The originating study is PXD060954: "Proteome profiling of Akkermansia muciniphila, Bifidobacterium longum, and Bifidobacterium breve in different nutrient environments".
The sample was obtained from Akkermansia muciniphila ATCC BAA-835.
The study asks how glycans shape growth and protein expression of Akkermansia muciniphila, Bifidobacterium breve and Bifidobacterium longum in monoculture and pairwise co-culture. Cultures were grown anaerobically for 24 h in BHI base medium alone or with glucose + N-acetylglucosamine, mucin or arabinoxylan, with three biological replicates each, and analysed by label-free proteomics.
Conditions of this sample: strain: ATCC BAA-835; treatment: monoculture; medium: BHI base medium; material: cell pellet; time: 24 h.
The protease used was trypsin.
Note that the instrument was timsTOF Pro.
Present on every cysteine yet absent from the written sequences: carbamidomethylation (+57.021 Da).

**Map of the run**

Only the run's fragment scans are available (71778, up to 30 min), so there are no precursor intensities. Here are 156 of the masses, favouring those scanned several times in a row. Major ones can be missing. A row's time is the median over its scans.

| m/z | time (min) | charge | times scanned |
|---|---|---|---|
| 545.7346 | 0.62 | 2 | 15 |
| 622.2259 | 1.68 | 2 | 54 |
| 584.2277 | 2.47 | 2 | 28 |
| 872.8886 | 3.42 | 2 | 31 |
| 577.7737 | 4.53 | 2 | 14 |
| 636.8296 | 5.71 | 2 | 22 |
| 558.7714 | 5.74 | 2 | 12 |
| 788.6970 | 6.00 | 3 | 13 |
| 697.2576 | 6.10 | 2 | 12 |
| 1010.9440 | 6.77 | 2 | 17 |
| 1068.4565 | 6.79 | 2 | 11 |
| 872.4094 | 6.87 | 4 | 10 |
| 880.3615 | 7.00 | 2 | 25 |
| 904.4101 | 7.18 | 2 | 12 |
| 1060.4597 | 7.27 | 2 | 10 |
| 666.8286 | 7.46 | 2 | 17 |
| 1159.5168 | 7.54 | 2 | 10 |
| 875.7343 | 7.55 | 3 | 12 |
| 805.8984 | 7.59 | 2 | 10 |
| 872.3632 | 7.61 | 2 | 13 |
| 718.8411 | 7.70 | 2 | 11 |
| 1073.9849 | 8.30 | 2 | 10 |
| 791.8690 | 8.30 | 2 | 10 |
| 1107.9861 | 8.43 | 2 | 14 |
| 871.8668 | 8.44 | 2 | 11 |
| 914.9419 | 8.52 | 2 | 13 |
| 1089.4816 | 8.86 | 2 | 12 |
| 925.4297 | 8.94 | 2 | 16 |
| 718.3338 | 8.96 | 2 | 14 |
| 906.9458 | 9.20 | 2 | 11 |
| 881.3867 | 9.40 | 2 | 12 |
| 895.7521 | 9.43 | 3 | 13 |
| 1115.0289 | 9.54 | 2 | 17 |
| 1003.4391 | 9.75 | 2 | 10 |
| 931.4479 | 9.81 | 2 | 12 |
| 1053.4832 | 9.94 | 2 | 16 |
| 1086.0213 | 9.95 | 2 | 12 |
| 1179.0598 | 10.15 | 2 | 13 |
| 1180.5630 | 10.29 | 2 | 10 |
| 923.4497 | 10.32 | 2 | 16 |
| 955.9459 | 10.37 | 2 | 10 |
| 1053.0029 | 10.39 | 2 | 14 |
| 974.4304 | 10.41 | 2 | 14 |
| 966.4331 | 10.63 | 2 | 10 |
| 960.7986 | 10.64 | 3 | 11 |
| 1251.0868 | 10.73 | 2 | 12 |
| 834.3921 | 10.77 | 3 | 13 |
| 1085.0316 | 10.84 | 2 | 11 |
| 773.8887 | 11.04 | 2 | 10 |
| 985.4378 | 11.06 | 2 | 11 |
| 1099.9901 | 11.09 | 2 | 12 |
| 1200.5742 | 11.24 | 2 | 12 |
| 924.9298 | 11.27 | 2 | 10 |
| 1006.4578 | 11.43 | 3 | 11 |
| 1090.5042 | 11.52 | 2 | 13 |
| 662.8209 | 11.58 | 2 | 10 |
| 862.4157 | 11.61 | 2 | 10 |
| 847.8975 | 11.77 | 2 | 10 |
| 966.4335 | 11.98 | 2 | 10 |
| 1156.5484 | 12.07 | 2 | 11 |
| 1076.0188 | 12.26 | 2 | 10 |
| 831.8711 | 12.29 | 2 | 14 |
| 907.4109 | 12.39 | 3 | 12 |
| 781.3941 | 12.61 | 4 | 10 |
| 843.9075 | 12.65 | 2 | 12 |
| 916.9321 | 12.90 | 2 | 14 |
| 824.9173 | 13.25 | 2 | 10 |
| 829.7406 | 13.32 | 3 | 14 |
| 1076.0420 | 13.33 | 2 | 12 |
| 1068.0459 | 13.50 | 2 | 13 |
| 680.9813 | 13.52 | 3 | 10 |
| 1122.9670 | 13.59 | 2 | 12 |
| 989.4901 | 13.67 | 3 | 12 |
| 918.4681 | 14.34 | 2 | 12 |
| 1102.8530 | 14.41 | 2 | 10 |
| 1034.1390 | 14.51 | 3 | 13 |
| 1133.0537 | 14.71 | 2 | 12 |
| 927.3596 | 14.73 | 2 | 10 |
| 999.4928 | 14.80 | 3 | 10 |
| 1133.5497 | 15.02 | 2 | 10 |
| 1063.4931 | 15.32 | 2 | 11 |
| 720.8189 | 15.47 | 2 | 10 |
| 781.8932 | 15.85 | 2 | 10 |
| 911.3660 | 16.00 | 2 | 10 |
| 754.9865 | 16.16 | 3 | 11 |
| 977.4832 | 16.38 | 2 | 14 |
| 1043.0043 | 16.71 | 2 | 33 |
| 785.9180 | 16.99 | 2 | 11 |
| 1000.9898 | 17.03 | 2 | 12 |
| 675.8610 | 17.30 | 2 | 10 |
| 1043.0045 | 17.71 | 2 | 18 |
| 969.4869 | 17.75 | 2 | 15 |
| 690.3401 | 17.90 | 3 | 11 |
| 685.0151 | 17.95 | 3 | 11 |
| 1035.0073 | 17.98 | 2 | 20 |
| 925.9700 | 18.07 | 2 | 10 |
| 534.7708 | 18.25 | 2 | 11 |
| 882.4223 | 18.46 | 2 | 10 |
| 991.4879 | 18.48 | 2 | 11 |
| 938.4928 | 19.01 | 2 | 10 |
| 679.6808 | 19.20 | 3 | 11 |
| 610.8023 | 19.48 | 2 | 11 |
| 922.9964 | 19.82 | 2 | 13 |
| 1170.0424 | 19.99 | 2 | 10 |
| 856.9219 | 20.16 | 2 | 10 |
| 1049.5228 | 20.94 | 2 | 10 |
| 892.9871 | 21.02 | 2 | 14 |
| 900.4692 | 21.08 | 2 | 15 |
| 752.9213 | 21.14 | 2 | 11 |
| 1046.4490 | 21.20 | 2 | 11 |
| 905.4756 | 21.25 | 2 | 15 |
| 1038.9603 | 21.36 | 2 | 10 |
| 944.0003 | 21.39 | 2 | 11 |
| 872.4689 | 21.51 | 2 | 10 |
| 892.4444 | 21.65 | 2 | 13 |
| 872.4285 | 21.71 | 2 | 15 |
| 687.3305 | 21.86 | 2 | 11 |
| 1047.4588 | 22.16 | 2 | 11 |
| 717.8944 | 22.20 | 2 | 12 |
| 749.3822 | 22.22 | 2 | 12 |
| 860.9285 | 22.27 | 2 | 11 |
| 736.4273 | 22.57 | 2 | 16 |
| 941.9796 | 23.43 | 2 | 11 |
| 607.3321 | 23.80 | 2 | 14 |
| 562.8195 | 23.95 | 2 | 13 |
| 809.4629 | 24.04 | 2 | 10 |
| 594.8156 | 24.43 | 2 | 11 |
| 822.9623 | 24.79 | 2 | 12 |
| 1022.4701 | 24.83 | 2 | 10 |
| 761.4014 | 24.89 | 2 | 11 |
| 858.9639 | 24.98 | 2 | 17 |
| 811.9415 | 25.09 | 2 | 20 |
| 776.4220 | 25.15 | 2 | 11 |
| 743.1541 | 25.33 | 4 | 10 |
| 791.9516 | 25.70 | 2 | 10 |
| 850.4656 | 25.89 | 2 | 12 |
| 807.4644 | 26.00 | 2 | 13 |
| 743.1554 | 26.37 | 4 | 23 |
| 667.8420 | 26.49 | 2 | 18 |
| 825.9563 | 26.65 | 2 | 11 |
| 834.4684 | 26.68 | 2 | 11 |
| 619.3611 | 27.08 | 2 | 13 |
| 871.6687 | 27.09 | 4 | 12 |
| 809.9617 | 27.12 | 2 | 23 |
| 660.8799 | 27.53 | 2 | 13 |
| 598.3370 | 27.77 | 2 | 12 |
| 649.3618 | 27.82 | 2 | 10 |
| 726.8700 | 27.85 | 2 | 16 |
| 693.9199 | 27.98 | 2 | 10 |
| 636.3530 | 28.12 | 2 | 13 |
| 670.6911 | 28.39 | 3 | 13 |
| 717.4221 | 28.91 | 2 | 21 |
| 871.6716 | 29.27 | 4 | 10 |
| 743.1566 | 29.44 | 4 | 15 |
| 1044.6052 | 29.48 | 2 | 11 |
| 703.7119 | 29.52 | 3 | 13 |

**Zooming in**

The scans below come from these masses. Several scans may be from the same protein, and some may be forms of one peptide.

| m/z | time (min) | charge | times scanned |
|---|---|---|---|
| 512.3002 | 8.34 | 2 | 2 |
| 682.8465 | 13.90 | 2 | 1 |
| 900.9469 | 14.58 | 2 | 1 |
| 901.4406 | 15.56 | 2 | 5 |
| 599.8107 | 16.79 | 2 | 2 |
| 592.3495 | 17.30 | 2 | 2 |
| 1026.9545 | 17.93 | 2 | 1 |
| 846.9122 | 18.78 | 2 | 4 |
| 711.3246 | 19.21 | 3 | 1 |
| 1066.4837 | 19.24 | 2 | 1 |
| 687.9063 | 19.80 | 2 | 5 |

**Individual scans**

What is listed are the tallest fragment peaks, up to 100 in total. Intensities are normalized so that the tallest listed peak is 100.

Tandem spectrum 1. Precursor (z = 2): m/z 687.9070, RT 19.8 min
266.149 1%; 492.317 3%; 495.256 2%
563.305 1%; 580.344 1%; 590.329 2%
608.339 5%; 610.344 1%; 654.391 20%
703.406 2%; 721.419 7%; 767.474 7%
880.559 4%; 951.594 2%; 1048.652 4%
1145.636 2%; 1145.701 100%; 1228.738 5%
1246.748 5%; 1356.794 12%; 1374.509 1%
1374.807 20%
Assignments: {"654.391": "y6", "767.474": "y7", "880.559": "y8", "951.594": "y9", "1048.652": "y10", "1145.701": "y11", "1246.748": "y12", "495.256": "b6", "608.339": "b7", "721.419": "b8", "1228.738": "y12-H2O", "590.329": "b7-H2O", "703.406": "b8-H2O", "580.344": "a7", "1374.807": "prec", "266.149": "internal PPA", "492.317": "internal PPALI"}
Plausible peptides:
* AGTPPALIPTPALR	high, 99%
Source protein: Peptidase M16 domain protein (Amuc_1312, B2URQ1)

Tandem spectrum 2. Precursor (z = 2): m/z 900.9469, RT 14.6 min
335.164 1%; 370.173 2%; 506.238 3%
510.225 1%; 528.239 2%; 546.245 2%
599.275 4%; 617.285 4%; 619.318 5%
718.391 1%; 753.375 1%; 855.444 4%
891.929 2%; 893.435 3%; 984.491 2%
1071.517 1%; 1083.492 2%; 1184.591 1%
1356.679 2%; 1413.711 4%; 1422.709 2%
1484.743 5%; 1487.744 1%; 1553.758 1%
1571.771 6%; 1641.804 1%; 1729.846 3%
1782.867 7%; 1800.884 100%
Assignments: {"506.238": "y5", "619.318": "y6", "718.391": "y7", "855.444": "y8", "984.491": "y9", "1071.517": "y10", "1184.591": "y11", "1356.679": "y13", "1413.711": "y14", "1484.743": "y15", "1571.771": "y16", "1729.846": "y18", "546.245": "b7", "617.285": "b8", "1083.492": "b12", "1553.758": "y16-H2O", "370.173": "b5-H2O", "528.239": "b7-H2O", "599.275": "b8-H2O", "753.375": "b17-H2O++", "891.929": "prec-H2O++", "1800.884": "prec"}
Plausible peptides:
* ASASAGTALSEHVLGNGMK	high, 99%
Source protein: Peptidase M16 domain protein (Amuc_1312, B2URQ1)

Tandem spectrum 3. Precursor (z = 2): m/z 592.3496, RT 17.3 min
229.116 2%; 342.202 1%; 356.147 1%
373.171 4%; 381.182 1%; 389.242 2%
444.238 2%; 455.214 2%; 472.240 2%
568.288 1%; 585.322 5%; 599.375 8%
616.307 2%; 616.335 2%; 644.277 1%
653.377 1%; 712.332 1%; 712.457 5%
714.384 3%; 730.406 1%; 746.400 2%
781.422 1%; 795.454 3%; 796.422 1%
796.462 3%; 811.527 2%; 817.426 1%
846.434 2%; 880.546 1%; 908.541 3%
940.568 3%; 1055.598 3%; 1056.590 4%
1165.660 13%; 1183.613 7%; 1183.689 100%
Assignments: {"389.242": "y3", "599.375": "y5", "712.457": "y6", "811.527": "y7", "940.568": "y8", "1055.598": "y9", "373.171": "b3", "472.240": "b4", "585.322": "b5", "795.454": "b7", "908.541": "b8", "356.147": "b3-NH3", "455.214": "b4-NH3", "880.546": "a8", "1183.689": "prec", "342.202": "internal EVL"}
Plausible peptides:
* KDEVLPLLEK	high, 99%
Source protein: Peptidase M16 domain protein (Amuc_1312, B2URQ1)

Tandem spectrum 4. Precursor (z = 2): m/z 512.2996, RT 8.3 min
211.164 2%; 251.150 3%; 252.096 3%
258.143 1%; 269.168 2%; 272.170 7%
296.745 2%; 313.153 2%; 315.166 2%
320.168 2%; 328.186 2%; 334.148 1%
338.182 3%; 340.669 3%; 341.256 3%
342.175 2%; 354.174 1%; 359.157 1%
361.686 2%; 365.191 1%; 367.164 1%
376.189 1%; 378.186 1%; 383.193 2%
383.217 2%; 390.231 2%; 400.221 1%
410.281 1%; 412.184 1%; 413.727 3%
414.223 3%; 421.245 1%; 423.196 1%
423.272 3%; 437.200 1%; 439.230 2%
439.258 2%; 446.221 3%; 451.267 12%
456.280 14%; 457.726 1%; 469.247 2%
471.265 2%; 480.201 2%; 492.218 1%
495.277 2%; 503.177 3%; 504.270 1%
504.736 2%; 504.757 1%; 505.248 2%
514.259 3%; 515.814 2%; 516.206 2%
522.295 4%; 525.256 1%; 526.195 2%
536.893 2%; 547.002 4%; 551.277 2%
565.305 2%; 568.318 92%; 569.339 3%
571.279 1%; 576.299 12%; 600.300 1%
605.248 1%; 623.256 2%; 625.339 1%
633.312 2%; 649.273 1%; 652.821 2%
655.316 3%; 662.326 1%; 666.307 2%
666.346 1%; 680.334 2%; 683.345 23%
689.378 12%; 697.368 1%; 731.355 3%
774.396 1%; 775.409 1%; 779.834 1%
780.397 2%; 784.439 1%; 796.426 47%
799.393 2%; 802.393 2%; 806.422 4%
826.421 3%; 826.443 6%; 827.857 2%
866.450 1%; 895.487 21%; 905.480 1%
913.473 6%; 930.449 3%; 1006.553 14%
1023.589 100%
Assignments: {"272.170": "y2", "471.265": "y4", "568.318": "y5", "683.345": "y6", "342.175": "y6++", "796.426": "y7", "895.487": "y8", "341.256": "b3", "456.280": "b4", "439.258": "b4-NH3", "1023.589": "prec", "328.186": "internal VLD"}
Plausible peptides:
* KVLDPAQPR	high, 99%
Source protein: Peptidase M16 domain protein (Amuc_1312, B2URQ1)

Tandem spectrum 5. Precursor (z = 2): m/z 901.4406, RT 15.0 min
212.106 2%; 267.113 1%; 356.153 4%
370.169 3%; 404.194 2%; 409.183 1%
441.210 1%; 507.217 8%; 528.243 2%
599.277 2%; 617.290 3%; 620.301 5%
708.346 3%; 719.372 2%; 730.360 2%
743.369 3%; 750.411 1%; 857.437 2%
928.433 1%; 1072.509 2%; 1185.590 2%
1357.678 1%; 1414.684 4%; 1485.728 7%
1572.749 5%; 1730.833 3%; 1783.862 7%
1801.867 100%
Relative to scan 2, this peptide measures about 0.99 Da heavier. Recurring here: scan 2's b8. Moved by the same mass: scan 2's y5 to 507.217, y6 to 620.301, y7 to 719.372, y10 to 1072.509, y11 to 1185.590.
Assignments: {"507.217": "y5", "620.301": "y6", "719.372": "y7", "1072.509": "y10", "1185.590": "y11", "1357.678": "y13", "1414.684": "y14", "1485.728": "y15", "743.369": "y15++", "1572.749": "y16", "1730.833": "y18", "617.290": "b8", "730.360": "b9", "212.106": "b3-H2O", "370.169": "b5-H2O", "528.243": "b7-H2O", "599.277": "b8-H2O", "928.433": "b11-H2O", "1801.867": "prec"}
Plausible peptides:
* ASASAGTALSEHVLGN(+0.98)GMK	fairly high, 90%
Source protein: Peptidase M16 domain protein (Amuc_1312, B2URQ1)

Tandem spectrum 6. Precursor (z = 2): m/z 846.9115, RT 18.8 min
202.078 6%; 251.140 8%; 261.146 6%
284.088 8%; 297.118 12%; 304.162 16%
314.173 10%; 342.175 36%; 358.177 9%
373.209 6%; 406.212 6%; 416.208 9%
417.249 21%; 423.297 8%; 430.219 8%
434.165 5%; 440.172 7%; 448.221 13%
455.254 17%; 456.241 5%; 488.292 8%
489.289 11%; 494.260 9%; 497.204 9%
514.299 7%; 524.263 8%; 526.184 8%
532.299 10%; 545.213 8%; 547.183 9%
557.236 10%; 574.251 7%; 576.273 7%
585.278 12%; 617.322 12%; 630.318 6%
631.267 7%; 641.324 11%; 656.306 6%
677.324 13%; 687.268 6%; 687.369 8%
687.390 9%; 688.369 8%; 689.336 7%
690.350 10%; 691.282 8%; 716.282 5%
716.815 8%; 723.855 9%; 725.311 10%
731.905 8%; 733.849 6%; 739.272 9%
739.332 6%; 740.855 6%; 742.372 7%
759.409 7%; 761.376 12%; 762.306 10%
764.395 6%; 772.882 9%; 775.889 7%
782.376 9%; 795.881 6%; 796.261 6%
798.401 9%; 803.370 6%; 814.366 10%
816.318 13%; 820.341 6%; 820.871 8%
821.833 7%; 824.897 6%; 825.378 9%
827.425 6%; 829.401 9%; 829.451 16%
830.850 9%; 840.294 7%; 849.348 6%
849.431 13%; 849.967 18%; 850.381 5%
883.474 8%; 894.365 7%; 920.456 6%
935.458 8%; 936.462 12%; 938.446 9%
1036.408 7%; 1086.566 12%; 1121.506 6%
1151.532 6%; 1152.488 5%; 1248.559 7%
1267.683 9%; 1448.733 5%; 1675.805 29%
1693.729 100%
Assignments: {"304.162": "y2", "417.249": "y3", "488.292": "y4", "617.322": "y5", "935.458": "y7", "1151.532": "y9", "576.273": "y9++", "342.175": "b3", "455.254": "b4"}
Plausible peptides:
* NLNLSSEW(+3.99)QEAIER	low, 40%
Source protein: Peptidase M16 domain protein (Amuc_1312, B2URQ1), if the peptide is right

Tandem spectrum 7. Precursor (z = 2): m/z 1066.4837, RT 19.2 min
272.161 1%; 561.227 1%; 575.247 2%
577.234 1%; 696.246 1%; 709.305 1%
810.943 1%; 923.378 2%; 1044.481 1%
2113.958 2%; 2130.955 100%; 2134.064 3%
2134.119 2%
Assignments: {"696.246": "b6", "923.378": "b9", "561.227": "b11-H2O++"}
Plausible peptides:
* AENEHDAGVTDLMSECLLK	low, 60%
Source protein: Peptidase M16 domain protein (Amuc_1312, B2URQ1), if the peptide is right

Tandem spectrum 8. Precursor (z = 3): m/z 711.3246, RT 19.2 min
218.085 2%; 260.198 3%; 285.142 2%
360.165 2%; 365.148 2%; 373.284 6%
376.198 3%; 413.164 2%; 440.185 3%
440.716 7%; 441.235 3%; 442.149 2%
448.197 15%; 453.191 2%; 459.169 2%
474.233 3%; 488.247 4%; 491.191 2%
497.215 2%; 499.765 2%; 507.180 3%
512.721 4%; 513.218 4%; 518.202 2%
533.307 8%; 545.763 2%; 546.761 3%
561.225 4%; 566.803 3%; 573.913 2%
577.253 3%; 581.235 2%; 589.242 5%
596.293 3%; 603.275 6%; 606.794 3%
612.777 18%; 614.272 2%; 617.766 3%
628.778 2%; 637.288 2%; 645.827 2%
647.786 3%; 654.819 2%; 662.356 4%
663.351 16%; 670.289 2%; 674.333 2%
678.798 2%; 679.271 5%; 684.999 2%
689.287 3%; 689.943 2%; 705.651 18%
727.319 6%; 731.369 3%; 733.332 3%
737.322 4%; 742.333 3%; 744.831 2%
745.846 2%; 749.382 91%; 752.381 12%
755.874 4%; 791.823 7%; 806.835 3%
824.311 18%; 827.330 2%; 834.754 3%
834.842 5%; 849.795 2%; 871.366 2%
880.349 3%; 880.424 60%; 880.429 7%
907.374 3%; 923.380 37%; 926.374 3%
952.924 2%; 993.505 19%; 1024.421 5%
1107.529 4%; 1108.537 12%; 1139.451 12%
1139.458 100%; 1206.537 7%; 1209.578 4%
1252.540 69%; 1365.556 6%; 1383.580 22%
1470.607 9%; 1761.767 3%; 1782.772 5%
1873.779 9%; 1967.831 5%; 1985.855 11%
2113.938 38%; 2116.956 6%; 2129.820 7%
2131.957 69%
Assignments: {"260.198": "y2", "373.284": "y3", "533.307": "y4", "662.356": "y5", "749.382": "y6", "880.429": "y7", "440.716": "y7++", "993.505": "y8", "1108.537": "y9", "1209.578": "y10", "654.819": "y11++", "581.235": "b5", "824.311": "b8", "923.380": "b9", "1024.421": "b10", "512.721": "b10++", "1139.458": "b11", "1252.540": "b12", "1383.580": "b13", "1470.607": "b14", "880.349": "b16++", "1985.855": "b18", "731.369": "y6-H2O", "488.247": "y8-H2O++", "545.763": "y9-H2O++", "596.293": "y10-H2O++", "645.827": "y11-H2O++", "674.333": "y12-H2O++", "453.191": "b9-H2O++", "561.225": "b11-H2O++", "617.766": "b12-H2O++", "1365.556": "b13-H2O", "791.823": "b15-NH3++", "1967.831": "b18-H2O", "705.651": "prec-NH3+++", "2131.957": "prec"}
Plausible peptides:
* AENEHDAGVTDLMSECLLK	high, 99%
Source protein: Peptidase M16 domain protein (Amuc_1312, B2URQ1)

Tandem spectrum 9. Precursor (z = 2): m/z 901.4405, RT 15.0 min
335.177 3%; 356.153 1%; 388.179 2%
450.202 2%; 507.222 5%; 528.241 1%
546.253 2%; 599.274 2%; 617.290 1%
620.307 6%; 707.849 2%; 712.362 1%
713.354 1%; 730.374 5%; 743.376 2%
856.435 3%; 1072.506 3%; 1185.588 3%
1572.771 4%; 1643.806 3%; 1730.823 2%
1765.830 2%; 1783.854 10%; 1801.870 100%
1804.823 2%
The same precursor as scan 5 and at about the same time. Shared peaks include scan 5's b9, y5, y6, y10, y11, y15++, y16 and y18.
Assignments: {"335.177": "y3", "450.202": "y4", "507.222": "y5", "620.307": "y6", "856.435": "y8", "1072.506": "y10", "1185.588": "y11", "707.849": "y14++", "743.376": "y15++", "1572.771": "y16", "1643.806": "y17", "1730.823": "y18", "388.179": "b5", "546.253": "b7", "617.290": "b8", "730.374": "b9", "528.241": "b7-H2O", "599.274": "b8-H2O", "712.362": "b9-H2O", "1801.870": "prec"}
Plausible peptides:
* ASASAGTALSEHVLGN(+0.98)GMK	high, 98%
Source protein: Peptidase M16 domain protein (Amuc_1312, B2URQ1)

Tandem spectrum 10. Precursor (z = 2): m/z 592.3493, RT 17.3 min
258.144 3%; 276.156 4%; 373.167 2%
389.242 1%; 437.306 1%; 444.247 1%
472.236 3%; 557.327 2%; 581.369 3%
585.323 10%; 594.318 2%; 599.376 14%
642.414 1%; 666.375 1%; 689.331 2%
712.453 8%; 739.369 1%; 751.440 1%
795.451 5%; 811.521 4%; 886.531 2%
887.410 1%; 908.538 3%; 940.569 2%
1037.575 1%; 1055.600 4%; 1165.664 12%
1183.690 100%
The same precursor as scan 3 and at about the same time. The peaks in common include scan 3's b7, b8, y3, y5, y6, y7, y8 and y9.
Assignments: {"276.156": "y2", "389.242": "y3", "599.376": "y5", "712.453": "y6", "811.521": "y7", "940.569": "y8", "1055.600": "y9", "373.167": "b3", "472.236": "b4", "585.323": "b5", "795.451": "b7", "908.538": "b8", "1037.575": "b9", "258.144": "y2-H2O", "581.369": "y5-H2O", "557.327": "a5", "1183.690": "prec", "437.306": "internal LPLL"}
Plausible peptides:
* KDEVLPLLEK	high, 99%
Source protein: Peptidase M16 domain protein (Amuc_1312, B2URQ1)

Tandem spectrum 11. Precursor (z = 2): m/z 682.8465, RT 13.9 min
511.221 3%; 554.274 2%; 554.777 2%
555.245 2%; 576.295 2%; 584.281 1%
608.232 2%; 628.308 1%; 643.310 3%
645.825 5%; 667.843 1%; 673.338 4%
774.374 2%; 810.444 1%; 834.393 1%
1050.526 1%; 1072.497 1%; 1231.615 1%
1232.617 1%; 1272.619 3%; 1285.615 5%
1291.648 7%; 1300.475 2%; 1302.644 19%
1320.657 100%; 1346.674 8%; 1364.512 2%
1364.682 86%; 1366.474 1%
Assignments: no ion series assigned
Plausible peptides: unknown

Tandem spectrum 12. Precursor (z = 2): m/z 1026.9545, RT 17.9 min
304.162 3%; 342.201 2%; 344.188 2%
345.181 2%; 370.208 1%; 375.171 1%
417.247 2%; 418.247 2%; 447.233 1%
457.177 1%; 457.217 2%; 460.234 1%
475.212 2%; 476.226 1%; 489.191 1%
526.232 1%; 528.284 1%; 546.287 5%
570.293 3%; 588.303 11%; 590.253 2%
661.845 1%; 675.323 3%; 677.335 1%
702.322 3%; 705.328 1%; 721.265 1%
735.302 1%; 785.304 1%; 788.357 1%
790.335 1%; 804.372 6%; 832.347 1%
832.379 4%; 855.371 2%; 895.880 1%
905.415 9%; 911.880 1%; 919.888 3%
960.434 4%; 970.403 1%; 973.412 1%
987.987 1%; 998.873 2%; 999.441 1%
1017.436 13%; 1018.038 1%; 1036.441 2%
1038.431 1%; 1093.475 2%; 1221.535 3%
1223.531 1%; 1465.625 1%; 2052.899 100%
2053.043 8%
Assignments: {"304.162": "y2", "417.247": "y3", "546.287": "y4", "675.323": "y5", "804.372": "y6", "905.415": "y7", "1036.441": "y8", "1093.475": "y9", "1221.535": "y10", "1465.625": "y12", "855.371": "y14++", "919.888": "y15++", "344.188": "b3", "588.303": "b5", "832.379": "b7", "960.434": "b8", "1017.436": "b9", "528.284": "y4-H2O", "457.217": "b4-H2O", "570.293": "b5-H2O", "999.441": "b9-H2O", "2052.899": "prec"}
Plausible peptides:
* TLEMIDEQGMTEEELER	high, 99%
Source protein: Peptidase M16 domain protein (Amuc_1312, B2URQ1)

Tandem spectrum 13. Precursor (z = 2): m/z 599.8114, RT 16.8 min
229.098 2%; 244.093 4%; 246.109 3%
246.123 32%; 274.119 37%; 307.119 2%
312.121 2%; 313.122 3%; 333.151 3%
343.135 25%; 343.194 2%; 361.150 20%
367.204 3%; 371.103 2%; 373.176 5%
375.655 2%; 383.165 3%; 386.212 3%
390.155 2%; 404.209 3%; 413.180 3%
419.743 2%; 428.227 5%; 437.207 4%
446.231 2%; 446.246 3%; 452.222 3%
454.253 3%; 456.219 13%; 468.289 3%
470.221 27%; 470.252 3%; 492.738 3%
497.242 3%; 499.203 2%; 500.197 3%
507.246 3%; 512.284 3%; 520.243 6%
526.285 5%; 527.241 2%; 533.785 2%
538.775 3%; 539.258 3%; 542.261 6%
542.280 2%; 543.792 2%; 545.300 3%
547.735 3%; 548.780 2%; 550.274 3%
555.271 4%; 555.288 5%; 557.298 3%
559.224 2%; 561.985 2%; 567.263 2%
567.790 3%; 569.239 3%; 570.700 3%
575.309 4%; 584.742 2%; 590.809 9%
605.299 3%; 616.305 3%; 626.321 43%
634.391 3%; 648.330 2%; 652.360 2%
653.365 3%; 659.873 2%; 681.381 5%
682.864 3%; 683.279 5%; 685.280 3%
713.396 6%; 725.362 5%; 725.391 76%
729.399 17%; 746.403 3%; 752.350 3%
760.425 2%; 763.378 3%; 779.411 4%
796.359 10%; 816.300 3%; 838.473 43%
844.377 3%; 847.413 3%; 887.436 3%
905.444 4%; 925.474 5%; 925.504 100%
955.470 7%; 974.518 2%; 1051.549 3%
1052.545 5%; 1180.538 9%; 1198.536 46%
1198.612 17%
Assignments: {"470.221": "y5", "626.321": "y6", "725.391": "y7", "838.473": "y8", "419.743": "y8++", "925.504": "y9", "274.119": "b2", "361.150": "b3", "729.399": "b6", "526.285": "b10++", "454.253": "y9-H2O++", "343.135": "b3-H2O", "456.219": "b4-H2O", "555.288": "b5-H2O", "246.123": "a2", "333.151": "a3", "590.809": "prec-H2O++", "1198.612": "prec"}
Plausible peptides:
* SWSIVRPPAGE	high, 99%
Source protein: Peptidase M16 domain protein (Amuc_1312, B2URQ1)

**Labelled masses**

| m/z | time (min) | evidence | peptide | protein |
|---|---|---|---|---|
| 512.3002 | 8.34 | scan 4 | KVLDPAQPR | Peptidase M16 domain protein (B2URQ1) |
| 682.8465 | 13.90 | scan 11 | unassigned | - |
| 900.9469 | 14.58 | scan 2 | ASASAGTALSEHVLGNGMK | Peptidase M16 domain protein (B2URQ1) |
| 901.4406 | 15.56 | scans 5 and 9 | ASASAGTALSEHVLGN(+0.98)GMK | Peptidase M16 domain protein (B2URQ1) |
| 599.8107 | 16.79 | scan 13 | SWSIVRPPAGE | Peptidase M16 domain protein (B2URQ1) |
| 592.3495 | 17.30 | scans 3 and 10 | KDEVLPLLEK | Peptidase M16 domain protein (B2URQ1) |
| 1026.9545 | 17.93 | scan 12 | TLEMIDEQGMTEEELER | Peptidase M16 domain protein (B2URQ1) |
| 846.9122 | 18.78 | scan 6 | NLNLSSEW(+3.99)QEAIER (only a guess) | Peptidase M16 domain protein (B2URQ1), if the peptide is right |
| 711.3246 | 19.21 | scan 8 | AENEHDAGVTDLMSECLLK | Peptidase M16 domain protein (B2URQ1) |
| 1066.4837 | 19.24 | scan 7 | AENEHDAGVTDLMSECLLK (uncertain) | Peptidase M16 domain protein (B2URQ1), if the peptide is right |
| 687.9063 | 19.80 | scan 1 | AGTPPALIPTPALR | Peptidase M16 domain protein (B2URQ1) |

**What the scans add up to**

- Scans 1, 2, 3, 4, 5, 8, 9, 10, 12 and 13: 7 peptides of Peptidase M16 domain protein (Amuc_1312, B2URQ1). These scans cover residues 425-443, 467-485, 625-634, 641-654, 748-764 and 821-840 of its 840 residues. Scans 6 and 7 may belong here too.